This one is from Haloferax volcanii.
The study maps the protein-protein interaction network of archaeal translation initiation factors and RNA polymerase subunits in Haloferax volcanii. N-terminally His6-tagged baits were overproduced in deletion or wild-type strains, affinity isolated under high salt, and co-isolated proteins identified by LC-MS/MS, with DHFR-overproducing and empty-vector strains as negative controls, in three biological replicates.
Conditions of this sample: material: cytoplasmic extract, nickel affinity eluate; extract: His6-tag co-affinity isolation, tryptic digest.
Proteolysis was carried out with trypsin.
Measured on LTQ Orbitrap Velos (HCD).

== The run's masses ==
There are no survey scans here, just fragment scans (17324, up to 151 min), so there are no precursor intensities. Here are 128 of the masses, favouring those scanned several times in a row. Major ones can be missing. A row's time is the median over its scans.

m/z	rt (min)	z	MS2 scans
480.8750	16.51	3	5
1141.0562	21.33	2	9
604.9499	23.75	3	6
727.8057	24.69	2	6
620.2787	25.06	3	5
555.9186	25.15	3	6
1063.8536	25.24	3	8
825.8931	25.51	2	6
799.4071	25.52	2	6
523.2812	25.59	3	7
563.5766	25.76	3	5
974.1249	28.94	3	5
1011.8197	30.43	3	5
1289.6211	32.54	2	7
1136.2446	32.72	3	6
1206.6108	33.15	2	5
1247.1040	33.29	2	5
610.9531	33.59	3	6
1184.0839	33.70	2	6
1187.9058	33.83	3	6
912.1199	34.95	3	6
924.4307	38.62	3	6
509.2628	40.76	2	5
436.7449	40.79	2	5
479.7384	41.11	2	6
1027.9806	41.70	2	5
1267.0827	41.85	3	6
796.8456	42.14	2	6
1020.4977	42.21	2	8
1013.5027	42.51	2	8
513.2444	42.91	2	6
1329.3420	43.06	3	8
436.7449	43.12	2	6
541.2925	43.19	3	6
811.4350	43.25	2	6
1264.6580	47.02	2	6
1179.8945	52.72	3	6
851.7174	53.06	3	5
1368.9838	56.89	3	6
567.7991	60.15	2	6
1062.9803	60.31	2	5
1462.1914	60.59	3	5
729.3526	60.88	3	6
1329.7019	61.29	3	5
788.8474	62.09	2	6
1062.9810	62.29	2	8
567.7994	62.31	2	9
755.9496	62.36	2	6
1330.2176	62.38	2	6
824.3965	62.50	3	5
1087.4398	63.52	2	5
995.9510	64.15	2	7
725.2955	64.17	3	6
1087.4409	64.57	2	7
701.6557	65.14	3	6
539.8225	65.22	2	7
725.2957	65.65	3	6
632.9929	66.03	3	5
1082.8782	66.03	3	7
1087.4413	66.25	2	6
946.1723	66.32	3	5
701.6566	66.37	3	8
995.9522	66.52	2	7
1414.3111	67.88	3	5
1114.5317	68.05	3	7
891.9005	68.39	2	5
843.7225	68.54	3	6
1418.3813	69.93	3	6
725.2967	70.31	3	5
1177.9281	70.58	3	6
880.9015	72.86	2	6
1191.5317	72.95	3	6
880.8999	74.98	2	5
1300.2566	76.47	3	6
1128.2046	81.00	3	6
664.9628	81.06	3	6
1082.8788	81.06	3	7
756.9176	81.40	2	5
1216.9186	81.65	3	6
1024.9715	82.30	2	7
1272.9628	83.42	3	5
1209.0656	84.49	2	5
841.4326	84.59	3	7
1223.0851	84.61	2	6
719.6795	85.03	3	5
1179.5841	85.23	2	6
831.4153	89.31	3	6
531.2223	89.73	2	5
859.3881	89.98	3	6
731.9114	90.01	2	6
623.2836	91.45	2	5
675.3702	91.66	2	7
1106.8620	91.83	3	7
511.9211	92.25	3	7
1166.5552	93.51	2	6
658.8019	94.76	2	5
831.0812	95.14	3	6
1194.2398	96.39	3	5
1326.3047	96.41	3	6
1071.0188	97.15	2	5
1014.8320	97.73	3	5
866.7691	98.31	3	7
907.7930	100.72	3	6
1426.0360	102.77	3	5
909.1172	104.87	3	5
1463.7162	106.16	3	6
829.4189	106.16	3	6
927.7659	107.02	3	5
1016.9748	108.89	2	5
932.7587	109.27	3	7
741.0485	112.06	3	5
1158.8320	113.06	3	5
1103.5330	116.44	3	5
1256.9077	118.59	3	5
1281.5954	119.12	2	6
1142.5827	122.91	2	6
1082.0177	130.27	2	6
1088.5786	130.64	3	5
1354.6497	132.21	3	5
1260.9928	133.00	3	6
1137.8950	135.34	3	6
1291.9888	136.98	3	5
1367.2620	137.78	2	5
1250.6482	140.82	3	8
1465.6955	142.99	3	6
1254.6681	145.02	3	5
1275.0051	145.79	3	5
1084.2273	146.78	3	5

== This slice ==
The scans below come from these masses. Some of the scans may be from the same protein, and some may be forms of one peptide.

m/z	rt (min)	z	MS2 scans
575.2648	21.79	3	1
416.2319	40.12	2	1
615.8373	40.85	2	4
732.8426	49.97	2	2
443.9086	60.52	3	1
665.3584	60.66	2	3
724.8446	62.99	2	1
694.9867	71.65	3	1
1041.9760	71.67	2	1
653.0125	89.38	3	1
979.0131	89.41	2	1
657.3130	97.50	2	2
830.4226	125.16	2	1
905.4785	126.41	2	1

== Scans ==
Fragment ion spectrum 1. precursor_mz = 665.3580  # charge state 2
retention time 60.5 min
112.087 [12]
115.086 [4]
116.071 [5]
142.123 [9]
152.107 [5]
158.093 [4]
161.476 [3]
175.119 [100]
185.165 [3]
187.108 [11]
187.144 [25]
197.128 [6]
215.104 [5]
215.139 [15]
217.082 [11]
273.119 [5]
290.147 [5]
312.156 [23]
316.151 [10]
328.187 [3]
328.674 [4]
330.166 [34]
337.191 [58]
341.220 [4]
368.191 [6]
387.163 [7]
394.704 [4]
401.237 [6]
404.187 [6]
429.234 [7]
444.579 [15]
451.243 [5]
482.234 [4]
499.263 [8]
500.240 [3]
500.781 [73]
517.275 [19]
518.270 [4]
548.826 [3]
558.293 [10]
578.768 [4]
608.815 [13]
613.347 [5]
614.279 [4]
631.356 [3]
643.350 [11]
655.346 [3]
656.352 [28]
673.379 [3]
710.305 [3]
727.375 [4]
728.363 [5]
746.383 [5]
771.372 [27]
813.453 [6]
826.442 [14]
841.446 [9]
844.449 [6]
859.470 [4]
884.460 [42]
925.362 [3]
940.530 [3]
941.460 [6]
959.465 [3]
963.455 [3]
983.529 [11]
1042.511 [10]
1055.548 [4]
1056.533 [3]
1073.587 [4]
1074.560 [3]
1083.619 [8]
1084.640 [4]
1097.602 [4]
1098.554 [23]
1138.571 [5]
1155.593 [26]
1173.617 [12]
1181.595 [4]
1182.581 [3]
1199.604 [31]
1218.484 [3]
Peaks accounted for: 175.119 (y1), 500.781 (y8^2+), 337.191 (y5^2+), 884.460 (y7-17), 330.166 (b3), 1199.604 (y10-17), 656.352 (prec-18^2+), 771.372 (y6-17), 1155.593 (b10), 187.144 (a2), 1098.554 (y9-17), 312.156 (b3-18), 517.275 (y4), 215.139 (b2), 608.815 (y10^2+), 112.087 (immonium R-17), 217.082 (int(TD)), 187.108 (int(DV-28)), 983.529 (y8-17), 316.151 (int(TDV)), 558.293 (y9^2+), 499.263 (y4-18), 387.163 (y3-17), 429.234 (b4), 197.128 (b2-18), 813.453 (b7), 404.187 (y3), 401.237 (a4), 215.104 (int(DV)), 290.147 (y2), 1138.571 (b10-17), 273.119 (y2-17), 451.243 (y7^2+), 158.093 (y1-17), 394.704 (y6^2+), 328.674 (y5-17^2+), 673.379 (y5), 500.240 (y4-17), 328.187 (y5-18^2+)
Top candidate: ITDVLDRLNDR
Posterior probability: 0.99
Not ruled out: nothing close

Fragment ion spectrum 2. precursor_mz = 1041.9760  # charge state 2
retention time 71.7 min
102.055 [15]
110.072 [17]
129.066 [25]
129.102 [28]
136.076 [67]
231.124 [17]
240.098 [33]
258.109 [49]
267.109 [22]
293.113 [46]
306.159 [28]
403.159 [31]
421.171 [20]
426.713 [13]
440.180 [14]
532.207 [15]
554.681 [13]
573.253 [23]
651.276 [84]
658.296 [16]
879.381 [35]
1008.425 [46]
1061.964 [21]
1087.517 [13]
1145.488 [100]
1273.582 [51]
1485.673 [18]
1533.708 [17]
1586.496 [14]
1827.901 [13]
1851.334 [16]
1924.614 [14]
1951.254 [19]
Peaks accounted for: 1145.488 (y9), 651.276 (y5), 136.076 (immonium Y), 1273.582 (y10), 258.109 (b2), 293.113 (int(YE)), 1008.425 (y8), 879.381 (y7), 240.098 (b2-18), 403.159 (b3-18), 306.159 (y2), 573.253 (y9^2+), 267.109 (int(HE)), 421.171 (b3), 110.072 (immonium H), 532.207 (b4-18), 102.055 (a1), 440.180 (int(YEF))
Top candidate: EQYEFLKHELDSEEMR
Posterior probability: 0.99
Not ruled out: nothing close

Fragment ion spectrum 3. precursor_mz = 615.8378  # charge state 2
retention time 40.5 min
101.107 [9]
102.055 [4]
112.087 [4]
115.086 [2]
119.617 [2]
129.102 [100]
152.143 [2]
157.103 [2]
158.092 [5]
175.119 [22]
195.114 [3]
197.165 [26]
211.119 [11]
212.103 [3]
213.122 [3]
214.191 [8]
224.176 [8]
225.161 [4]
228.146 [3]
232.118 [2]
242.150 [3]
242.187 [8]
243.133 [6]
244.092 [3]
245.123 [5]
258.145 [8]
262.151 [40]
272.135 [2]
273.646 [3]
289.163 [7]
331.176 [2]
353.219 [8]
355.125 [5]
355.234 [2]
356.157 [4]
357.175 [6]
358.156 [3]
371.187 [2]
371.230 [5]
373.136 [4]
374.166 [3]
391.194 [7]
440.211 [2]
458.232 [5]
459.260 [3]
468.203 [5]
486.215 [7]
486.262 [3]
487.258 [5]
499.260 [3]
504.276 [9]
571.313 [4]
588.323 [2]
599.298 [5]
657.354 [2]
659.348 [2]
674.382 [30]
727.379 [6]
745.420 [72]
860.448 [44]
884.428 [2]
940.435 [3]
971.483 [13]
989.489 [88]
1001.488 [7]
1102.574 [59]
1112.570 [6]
Peaks accounted for: 989.489 (y9), 745.420 (y7), 1102.574 (y10), 860.448 (y8), 262.151 (y2), 674.382 (y6), 175.119 (y1), 971.483 (y9-18), 504.276 (y4), 101.107 (a1), 353.219 (b3-18), 224.176 (b2-18), 242.187 (b2), 214.191 (a2), 391.194 (y3), 243.133 (int(LE)), 357.175 (int(DAGL)), 245.123 (y2-17), 371.230 (b3), 158.092 (y1-17), 225.161 (b2-17), 373.136 (int(EDAG)), 102.055 (immonium E), 112.087 (immonium R-17), 242.150 (int(AGL)), 244.092 (int(DAG)), 374.166 (y3-17), 355.234 (int(AGLI)), 657.354 (y6-17)
Top candidate: KLEDAGLIESR
Posterior probability: 0.99
Not ruled out: nothing close

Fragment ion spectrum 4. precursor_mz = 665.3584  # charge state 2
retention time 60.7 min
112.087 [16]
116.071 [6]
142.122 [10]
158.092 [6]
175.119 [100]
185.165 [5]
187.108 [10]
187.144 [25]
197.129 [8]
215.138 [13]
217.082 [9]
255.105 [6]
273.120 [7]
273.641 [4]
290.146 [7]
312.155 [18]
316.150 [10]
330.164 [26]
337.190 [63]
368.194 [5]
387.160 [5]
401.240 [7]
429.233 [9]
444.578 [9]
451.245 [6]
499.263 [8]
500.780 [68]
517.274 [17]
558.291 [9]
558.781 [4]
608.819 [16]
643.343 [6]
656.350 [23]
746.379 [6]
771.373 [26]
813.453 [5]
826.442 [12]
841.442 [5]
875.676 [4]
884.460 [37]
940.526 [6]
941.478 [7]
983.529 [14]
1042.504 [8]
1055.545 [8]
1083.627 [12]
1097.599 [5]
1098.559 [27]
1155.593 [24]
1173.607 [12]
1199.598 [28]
Same precursor as scan 1 and at about the same time. Recurring here: scan 1's y1, y2, y4, y5^2+, y7^2+, y8^2+, y9^2+ and y10^2+.
Peaks accounted for: 175.119 (y1), 500.780 (y8^2+), 337.190 (y5^2+), 884.460 (y7-17), 1199.598 (y10-17), 1098.559 (y9-17), 330.164 (b3), 771.373 (y6-17), 187.144 (a2), 1155.593 (b10), 656.350 (prec-18^2+), 312.155 (b3-18), 517.274 (y4), 608.819 (y10^2+), 112.087 (immonium R-17), 983.529 (y8-17), 215.138 (b2), 316.150 (int(TDV)), 217.082 (int(TD)), 429.233 (b4), 558.291 (y9^2+), 499.263 (y4-18), 197.129 (b2-18), 273.120 (y2-17), 290.146 (y2), 401.240 (a4), 451.245 (y7^2+), 158.092 (y1-17), 387.160 (y3-17), 813.453 (b7)
Top candidate: ITDVLDRLNDR
Posterior probability: 0.99
Not ruled out: nothing close

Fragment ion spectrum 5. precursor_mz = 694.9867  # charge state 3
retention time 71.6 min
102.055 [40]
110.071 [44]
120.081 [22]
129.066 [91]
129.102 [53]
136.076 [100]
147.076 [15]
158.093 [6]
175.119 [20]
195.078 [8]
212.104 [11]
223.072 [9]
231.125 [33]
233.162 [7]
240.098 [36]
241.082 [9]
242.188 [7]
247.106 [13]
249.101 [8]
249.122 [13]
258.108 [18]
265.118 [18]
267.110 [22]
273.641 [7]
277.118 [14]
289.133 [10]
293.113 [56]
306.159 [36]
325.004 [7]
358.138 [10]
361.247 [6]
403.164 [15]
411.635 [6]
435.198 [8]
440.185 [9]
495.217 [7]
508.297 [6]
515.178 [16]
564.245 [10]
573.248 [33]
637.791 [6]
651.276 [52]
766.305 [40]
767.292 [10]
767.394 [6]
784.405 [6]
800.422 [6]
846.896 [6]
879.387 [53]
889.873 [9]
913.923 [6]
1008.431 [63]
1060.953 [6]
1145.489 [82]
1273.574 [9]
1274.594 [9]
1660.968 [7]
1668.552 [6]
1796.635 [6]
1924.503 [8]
The same neutral mass as scan 2, at another charge and at about the same time. The peaks in common include scan 2's b2, y2, y5, y7, y8, y9, y9^2+ and y10.
Peaks accounted for: 136.076 (immonium Y), 1145.489 (y9), 1008.431 (y8), 293.113 (int(YE)), 879.387 (y7), 651.276 (y5), 110.071 (immonium H), 102.055 (a1), 766.305 (y6), 240.098 (b2-18), 306.159 (y2), 573.248 (y9^2+), 120.081 (immonium F), 267.110 (int(HE)), 175.119 (y1), 258.108 (b2), 265.118 (int(YE-28)), 403.164 (b3-18), 277.118 (int(EF)), 249.122 (int(EF-28)), 289.133 (y2-17), 564.245 (y4), 440.185 (int(YEF)), 1273.574 (y10), 241.082 (b2-17), 435.198 (y3), 495.217 (int(HELD)), 242.188 (int(LK)), 158.093 (y1-17)
Top candidate: EQYEFLKHELDSEEMR
Posterior probability: 0.99
Not ruled out: nothing close

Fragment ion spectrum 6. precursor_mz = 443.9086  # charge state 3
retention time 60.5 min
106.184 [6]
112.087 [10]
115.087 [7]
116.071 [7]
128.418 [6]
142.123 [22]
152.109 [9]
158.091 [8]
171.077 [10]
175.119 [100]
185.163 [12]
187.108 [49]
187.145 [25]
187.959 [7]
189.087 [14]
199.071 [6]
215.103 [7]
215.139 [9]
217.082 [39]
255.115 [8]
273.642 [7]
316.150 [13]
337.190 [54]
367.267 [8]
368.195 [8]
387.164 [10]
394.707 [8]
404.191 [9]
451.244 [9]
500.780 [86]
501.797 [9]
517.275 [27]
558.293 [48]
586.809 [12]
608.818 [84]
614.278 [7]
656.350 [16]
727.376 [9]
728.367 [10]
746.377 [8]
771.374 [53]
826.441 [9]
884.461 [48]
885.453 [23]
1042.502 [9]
Same neutral mass as scan 4, in a different charge state and at about the same time. Recurring here: that scan's b2, y1, y4, y5^2+, y7^2+, y8^2+, y9^2+ and y10^2+.
Peaks accounted for: 175.119 (y1), 500.780 (y8^2+), 608.818 (y10^2+), 337.190 (y5^2+), 771.374 (y6-17), 187.108 (int(DV-28)), 558.293 (y9^2+), 884.461 (y7-17), 217.082 (int(TD)), 517.275 (y4), 187.145 (a2), 656.350 (y5-17), 189.087 (int(TD-28)), 316.150 (int(TDV)), 112.087 (immonium R-17), 387.164 (y3-17), 215.139 (b2), 451.244 (y7^2+), 404.191 (y3), 158.091 (y1-17), 394.707 (y6^2+), 215.103 (int(DV)), 199.071 (int(TD-18))
Top candidate: ITDVLDRLNDR
Posterior probability: 0.99
Not ruled out: nothing close

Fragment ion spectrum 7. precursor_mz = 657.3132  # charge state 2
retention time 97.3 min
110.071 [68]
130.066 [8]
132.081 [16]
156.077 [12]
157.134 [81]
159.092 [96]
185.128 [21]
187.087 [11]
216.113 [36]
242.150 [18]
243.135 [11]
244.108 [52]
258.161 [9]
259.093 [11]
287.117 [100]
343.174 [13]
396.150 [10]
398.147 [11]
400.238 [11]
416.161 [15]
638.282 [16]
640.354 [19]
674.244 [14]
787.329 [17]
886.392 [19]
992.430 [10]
Peaks accounted for: 287.117 (y2), 159.092 (immonium W), 157.134 (a2), 110.071 (immonium H), 244.108 (int(GW)), 216.113 (int(GW-28)), 185.128 (b2), 886.392 (y7), 242.150 (b3), 787.329 (y6), 416.161 (y3), 674.244 (y5), 343.174 (int(GWV)), 398.147 (y3-18), 243.135 (int(LE)), 259.093 (int(EE)), 396.150 (int(EEH))
Top candidate: ALGWVLEEEHM
Posterior probability: 0.99
Not ruled out: nothing close

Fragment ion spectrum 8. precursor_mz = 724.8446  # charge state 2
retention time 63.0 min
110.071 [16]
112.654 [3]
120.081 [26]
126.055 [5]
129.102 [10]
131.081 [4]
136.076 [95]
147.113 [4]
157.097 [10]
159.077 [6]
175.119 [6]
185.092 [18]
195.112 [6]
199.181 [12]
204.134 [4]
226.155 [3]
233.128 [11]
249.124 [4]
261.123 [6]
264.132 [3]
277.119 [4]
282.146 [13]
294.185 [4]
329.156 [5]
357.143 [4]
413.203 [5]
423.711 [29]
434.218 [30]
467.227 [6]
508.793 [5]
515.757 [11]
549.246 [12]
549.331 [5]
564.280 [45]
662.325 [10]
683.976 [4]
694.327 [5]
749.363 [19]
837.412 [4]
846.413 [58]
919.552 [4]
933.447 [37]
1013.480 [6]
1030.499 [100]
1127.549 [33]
Peaks accounted for: 1030.499 (y10), 136.076 (immonium Y), 846.413 (y8), 564.280 (y11^2+), 933.447 (y9), 1127.549 (y11), 434.218 (y4), 423.711 (y8^2+), 749.363 (y7), 185.092 (int(PS)), 282.146 (int(PPS)), 549.246 (y5), 233.128 (int(YP-28)), 515.757 (y10^2+), 157.097 (int(PS-28)), 662.325 (y6), 261.123 (int(YP)), 195.112 (int(PP)), 467.227 (y9^2+), 159.077 (b2), 175.119 (y1), 1013.480 (y10-17), 413.203 (int(PSLD)), 131.081 (a2), 264.132 (int(PPS-18))
Top candidate: SAYPPSPSLDMAGR
Posterior probability: 0.99
Not ruled out: nothing close

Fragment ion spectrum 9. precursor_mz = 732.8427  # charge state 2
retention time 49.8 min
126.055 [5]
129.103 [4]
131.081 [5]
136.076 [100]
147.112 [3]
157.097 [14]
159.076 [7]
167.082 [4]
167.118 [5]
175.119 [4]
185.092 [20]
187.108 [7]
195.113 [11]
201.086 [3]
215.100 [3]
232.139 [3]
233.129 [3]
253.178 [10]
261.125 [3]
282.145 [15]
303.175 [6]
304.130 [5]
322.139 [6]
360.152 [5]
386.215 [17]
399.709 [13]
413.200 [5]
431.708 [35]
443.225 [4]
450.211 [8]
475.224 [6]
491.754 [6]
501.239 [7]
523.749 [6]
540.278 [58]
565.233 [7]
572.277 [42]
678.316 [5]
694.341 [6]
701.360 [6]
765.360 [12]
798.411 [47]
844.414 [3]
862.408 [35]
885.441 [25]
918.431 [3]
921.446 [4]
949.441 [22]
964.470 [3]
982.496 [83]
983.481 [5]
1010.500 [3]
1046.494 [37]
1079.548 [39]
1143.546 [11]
Compared with scan 8, the neutral mass is about 16.00 Da heavier. Recurring here: scan 8's b2 and y1. Shifted by that mass: that scan's y4 to 450.211, y5 to 565.233, y6 to 678.316, y7 to 765.360, y8 to 862.408.
Peaks accounted for: 136.076 (immonium Y), 982.496 (y10-64), 540.278 (y11-64^2+), 798.411 (y8-64), 572.277 (y11^2+), 1079.548 (y11-64), 1046.494 (y10), 862.408 (y8), 431.708 (y8^2+), 885.441 (y9-64), 949.441 (y9), 185.092 (int(PS)), 386.215 (y4-64), 282.145 (int(PPS)), 157.097 (int(PS-28)), 399.709 (y8-64^2+), 765.360 (y7), 195.113 (int(PP)), 1143.546 (y11), 450.211 (y4), 159.076 (b2), 501.239 (y5-64), 565.233 (y5), 523.749 (y10^2+), 322.139 (b3), 475.224 (y9^2+), 701.360 (y7-64), 491.754 (y10-64^2+), 303.175 (y3), 131.081 (a2), 678.316 (y6), 304.130 (b3-18), 413.200 (int(PSLD)), 167.118 (int(PP-28)), 443.225 (y9-64^2+), 175.119 (y1), 167.082 (int(PS-18)), 233.129 (int(YP-28)), 232.139 (y2), 261.125 (int(YP))
Top candidate: SAYPPSPSLDM(+15.99)AGR
Posterior probability: 0.99
Not ruled out: nothing close

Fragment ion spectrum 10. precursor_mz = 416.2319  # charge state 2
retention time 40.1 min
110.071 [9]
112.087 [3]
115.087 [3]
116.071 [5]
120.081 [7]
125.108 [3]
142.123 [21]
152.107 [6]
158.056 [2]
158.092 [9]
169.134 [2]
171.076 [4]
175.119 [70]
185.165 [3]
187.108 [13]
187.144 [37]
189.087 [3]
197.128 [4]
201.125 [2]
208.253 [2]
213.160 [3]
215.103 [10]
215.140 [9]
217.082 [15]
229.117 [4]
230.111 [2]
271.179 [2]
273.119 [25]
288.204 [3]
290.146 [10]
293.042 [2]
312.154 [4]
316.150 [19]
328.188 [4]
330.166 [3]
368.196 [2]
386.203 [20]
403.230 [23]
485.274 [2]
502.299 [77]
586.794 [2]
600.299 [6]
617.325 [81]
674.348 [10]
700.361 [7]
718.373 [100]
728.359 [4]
Against scan 1, the neutral mass is about 498.25 Da lighter. Recurring here: scan 1's b2, b3, y1 and y2.
Peaks accounted for: 718.373 (y6), 617.325 (y5), 502.299 (y4), 175.119 (y1), 187.144 (a2), 273.119 (y2-17), 403.230 (y3), 386.203 (y3-17), 316.150 (int(TDV)), 217.082 (int(TD)), 187.108 (int(DV-28)), 215.103 (int(DV)), 290.146 (y2), 158.092 (y1-17), 215.140 (b2), 700.361 (y6-18), 600.299 (y5-17), 328.188 (int(DVL)), 197.128 (b2-18), 229.117 (int(LD)), 312.154 (b3-18), 189.087 (int(TD-28)), 330.166 (b3), 185.165 (int(VL-28)), 112.087 (immonium R-17), 213.160 (int(VL)), 201.125 (int(LD-28)), 485.274 (y4-17)
Top candidate: ITDVLDR
Posterior probability: 0.99
Not ruled out: nothing close

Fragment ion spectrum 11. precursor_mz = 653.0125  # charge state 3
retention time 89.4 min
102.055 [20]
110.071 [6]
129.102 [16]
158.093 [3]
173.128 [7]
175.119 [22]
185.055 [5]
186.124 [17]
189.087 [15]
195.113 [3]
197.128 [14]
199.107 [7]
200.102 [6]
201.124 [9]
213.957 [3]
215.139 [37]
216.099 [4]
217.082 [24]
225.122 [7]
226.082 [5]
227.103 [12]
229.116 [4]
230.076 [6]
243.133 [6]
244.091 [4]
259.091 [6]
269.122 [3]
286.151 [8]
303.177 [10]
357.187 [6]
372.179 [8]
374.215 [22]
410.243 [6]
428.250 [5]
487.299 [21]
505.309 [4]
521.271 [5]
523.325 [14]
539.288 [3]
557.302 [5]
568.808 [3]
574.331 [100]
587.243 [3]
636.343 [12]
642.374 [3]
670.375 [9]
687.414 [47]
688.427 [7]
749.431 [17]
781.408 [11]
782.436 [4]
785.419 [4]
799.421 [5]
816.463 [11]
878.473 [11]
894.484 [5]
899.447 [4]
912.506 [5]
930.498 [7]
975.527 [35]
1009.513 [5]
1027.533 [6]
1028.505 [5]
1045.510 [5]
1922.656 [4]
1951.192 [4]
Peaks accounted for: 574.331 (y5), 687.414 (y6), 215.139 (a2), 175.119 (y1), 374.215 (y3), 487.299 (y4), 102.055 (a1), 186.124 (int(GK)), 523.325 (b5-18), 816.463 (y7), 781.408 (b7-18), 303.177 (y2), 670.375 (b6), 201.124 (int(LS)), 372.179 (int(LEE)), 286.151 (y2-17), 930.498 (y8), 173.128 (int(LS-28)), 225.122 (b2-18), 243.133 (b2), 200.102 (int(AQ)), 259.091 (int(EE)), 357.187 (y3-17), 410.243 (b4-18), 230.076 (int(DN)), 1027.533 (b9), 912.506 (b8), 799.421 (b7), 894.484 (b8-18), 557.302 (y5-17), 1028.505 (y9-17), 226.082 (int(NE-18)), 1009.513 (b9-18), 428.250 (b4), 229.116 (int(LD)), 244.091 (int(NE)), 216.099 (int(NE-28)), 158.093 (y1-17)
Top candidate: ELGKLEELDNELSLAQR
Posterior probability: 0.99
Not ruled out: nothing close

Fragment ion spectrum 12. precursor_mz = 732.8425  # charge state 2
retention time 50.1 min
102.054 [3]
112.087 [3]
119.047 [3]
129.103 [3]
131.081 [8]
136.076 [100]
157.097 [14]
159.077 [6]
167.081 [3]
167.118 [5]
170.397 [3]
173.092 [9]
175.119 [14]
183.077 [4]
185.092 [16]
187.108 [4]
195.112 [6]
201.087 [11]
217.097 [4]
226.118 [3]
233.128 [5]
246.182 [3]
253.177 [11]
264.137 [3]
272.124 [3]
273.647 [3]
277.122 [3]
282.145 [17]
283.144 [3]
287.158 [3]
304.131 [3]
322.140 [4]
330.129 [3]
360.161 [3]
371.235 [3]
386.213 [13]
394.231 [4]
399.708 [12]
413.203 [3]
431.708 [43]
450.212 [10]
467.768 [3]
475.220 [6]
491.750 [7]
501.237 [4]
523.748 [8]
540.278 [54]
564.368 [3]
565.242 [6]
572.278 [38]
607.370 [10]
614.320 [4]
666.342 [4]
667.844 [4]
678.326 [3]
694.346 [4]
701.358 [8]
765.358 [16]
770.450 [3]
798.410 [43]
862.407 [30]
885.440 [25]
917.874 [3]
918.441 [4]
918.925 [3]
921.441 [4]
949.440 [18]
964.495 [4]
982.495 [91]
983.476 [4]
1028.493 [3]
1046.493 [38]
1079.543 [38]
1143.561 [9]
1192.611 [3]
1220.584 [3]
Same precursor as scan 9 and at about the same time. The peaks in common include scan 9's y8, y8^2+, y9, y9^2+, y10, y10^2+, y11 and y11^2+.
Peaks accounted for: 136.076 (immonium Y), 982.495 (y10-64), 540.278 (y11-64^2+), 431.708 (y8^2+), 798.410 (y8-64), 572.278 (y11^2+), 1079.543 (y11-64), 1046.493 (y10), 862.407 (y8), 885.440 (y9-64), 949.440 (y9), 282.145 (int(PPS)), 185.092 (int(PS)), 765.358 (y7), 175.119 (y1), 157.097 (int(PS-28)), 386.213 (y4-64), 399.708 (y8-64^2+), 450.212 (y4), 1143.561 (y11), 701.358 (y7-64), 523.748 (y10^2+), 131.081 (a2), 491.750 (y10-64^2+), 195.112 (int(PP)), 159.077 (b2), 475.220 (y9^2+), 565.242 (y5), 167.118 (int(PP-28)), 322.140 (b3), 272.124 (int(SPS)), 167.081 (int(PS-18)), 1028.493 (y10-18), 678.326 (y6), 413.203 (int(PSLD)), 112.087 (immonium R-17), 304.131 (b3-18), 264.137 (int(PPS-18))
Top candidate: SAYPPSPSLDM(+15.99)AGR
Posterior probability: 0.99
Not ruled out: nothing close

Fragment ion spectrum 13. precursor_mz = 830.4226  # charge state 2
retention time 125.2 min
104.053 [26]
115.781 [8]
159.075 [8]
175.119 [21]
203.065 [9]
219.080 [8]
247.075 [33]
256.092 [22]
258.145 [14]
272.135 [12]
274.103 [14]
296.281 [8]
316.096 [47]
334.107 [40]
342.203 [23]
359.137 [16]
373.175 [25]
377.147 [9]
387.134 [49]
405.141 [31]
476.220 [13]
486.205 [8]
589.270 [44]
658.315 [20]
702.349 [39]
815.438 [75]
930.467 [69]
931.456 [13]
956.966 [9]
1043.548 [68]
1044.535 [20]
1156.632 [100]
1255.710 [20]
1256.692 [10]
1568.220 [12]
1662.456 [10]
Peaks accounted for: 1156.632 (y10), 815.438 (y7), 930.467 (y8), 1043.548 (y9), 387.134 (b4-18), 316.096 (b3-18), 589.270 (y5), 334.107 (b3), 702.349 (y6), 247.075 (b2), 405.141 (b4), 104.053 (immonium M), 373.175 (int(DSAV)), 342.203 (int(LLD)), 256.092 (int(DSA-18)), 175.119 (y1), 1255.710 (y11), 258.145 (int(SAV)), 274.103 (int(DSA)), 272.135 (y2-17), 203.065 (int(DS)), 377.147 (a4), 486.205 (b5-18), 159.075 (int(SA)), 219.080 (a2)
Top candidate: MDSAVLLDLLGNENR
Posterior probability: 0.99
Not ruled out: nothing close

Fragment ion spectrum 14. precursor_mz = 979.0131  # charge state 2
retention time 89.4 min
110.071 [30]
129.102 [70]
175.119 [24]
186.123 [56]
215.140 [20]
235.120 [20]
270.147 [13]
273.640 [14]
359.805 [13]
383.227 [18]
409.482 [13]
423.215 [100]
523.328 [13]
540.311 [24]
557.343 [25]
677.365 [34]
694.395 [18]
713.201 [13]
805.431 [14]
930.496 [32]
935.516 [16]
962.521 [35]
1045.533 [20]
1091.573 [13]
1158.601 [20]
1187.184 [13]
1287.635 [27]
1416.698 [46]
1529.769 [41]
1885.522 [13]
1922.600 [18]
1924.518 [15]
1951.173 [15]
Peaks accounted for: 1416.698 (y12), 1529.769 (y13), 930.496 (y8), 1287.635 (y11), 175.119 (y1), 1045.533 (y9), 215.140 (a2), 1158.601 (y10), 523.328 (b5-18)
Top candidate: ELGKLEELDNELSLAQR
Posterior probability: 0.90
Not ruled out: nothing close

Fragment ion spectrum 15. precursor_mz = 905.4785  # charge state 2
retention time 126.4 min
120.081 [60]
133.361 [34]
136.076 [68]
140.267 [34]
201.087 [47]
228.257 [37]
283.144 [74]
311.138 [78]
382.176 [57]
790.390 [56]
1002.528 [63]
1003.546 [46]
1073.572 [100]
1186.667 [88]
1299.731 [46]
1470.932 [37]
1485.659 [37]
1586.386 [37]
Peaks accounted for: 1073.572 (y11), 1186.667 (y12), 311.138 (b2), 283.144 (a2), 136.076 (immonium Y), 1002.528 (y10), 120.081 (immonium F), 382.176 (b3), 201.087 (int(AE)), 1299.731 (y13)
Top candidate: FYAEILAALANGSNTVR
Posterior probability: 0.90
Not ruled out: nothing close

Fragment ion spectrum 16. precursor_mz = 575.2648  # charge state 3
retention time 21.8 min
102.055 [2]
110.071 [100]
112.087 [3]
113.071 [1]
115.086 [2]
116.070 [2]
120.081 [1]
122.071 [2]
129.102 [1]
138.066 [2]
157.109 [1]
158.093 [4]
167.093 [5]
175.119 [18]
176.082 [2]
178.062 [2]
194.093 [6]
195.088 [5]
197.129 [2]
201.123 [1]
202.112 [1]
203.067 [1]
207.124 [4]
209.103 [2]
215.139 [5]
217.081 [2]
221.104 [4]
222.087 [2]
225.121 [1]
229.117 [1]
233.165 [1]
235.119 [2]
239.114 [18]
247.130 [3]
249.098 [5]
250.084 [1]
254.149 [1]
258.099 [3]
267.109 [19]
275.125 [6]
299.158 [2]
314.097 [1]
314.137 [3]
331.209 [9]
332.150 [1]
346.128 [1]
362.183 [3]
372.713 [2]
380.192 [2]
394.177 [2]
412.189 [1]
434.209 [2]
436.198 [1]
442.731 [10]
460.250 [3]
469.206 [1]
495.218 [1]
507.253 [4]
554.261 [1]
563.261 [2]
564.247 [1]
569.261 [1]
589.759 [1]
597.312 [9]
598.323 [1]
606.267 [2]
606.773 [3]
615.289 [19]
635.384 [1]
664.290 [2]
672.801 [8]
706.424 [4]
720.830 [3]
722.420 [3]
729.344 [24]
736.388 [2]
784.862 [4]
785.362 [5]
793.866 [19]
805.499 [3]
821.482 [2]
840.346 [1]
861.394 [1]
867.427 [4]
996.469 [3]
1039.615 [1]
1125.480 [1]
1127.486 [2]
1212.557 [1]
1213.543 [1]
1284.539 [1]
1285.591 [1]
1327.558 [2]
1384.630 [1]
Peaks accounted for: 110.071 (immonium H), 729.344 (y12^2+), 793.866 (y13^2+), 267.109 (b2), 615.289 (y10^2+), 175.119 (y1), 239.114 (a2), 442.731 (y7^2+), 331.209 (y3), 597.312 (y5), 672.801 (y11^2+), 785.362 (y13-18^2+ M+1), 249.098 (b2-18), 784.862 (y13-18^2+), 158.093 (y1-17), 867.427 (y7-17), 507.253 (y8^2+), 996.469 (y8-17), 362.183 (b3-18), 460.250 (y4), 606.773 (y10-17^2+), 112.087 (immonium R-17), 720.830 (y12-17^2+), 736.388 (y6-17), 1327.558 (y11-17), 664.290 (y11-17^2+), 217.081 (int(SE)), 1127.486 (b9), 299.158 (y5^2+), 563.261 (y9-17^2+), 380.192 (b3), 102.055 (immonium E), 564.247 (b9^2+), 229.117 (int(LD)), 495.218 (b4), 840.346 (b7), 203.067 (int(DS)), 157.109 (y1-18), 201.123 (int(LD-28)), 569.261 (prec-18^3+)
Top candidate: HELDSEEMRHEGVR
Posterior probability: 0.99
Not ruled out: nothing close

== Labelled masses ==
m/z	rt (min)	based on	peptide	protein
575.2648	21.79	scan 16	HELDSEEMRHEGVR	Uncharacterized protein (A0A8T5C5B4)
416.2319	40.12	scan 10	ITDVLDR	cmi2
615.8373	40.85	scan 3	KLEDAGLIESR	cmi2
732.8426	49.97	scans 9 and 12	SAYPPSPSLDM(+15.99)AGR	cmi2
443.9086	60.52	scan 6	ITDVLDRLNDR	cmi2
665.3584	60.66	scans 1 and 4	ITDVLDRLNDR	cmi2
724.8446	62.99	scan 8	SAYPPSPSLDMAGR	cmi2
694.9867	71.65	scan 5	EQYEFLKHELDSEEMR	Uncharacterized protein (A0A8T5C5B4)
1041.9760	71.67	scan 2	EQYEFLKHELDSEEMR	Uncharacterized protein (A0A8T5C5B4)
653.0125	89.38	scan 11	ELGKLEELDNELSLAQR	cmi2
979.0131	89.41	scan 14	ELGKLEELDNELSLAQR	cmi2
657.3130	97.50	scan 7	ALGWVLEEEHM	Uncharacterized protein (A0A8T5C5B4)
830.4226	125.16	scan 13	MDSAVLLDLLGNENR	cmi2
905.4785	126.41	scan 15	FYAEILAALANGSNTVR	cmi2

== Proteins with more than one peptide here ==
- Scans 1, 3, 4, 6, 8, 9, 10, 11, 12, 13, 14 and 15: 7 peptides of Conditioned medium-induced protein 2 (cmi2, Q8X276). These scans cover residues 1-15, 49-59, 89-102, 124-140, 146-156 and 165-181 of its 217 residues.
- Scans 2, 5, 7 and 16: 3 peptides of Uncharacterized protein (JK351_16145, A0A8T5C5B4). These scans cover residues 9-29 and 38-48 of its 48 residues.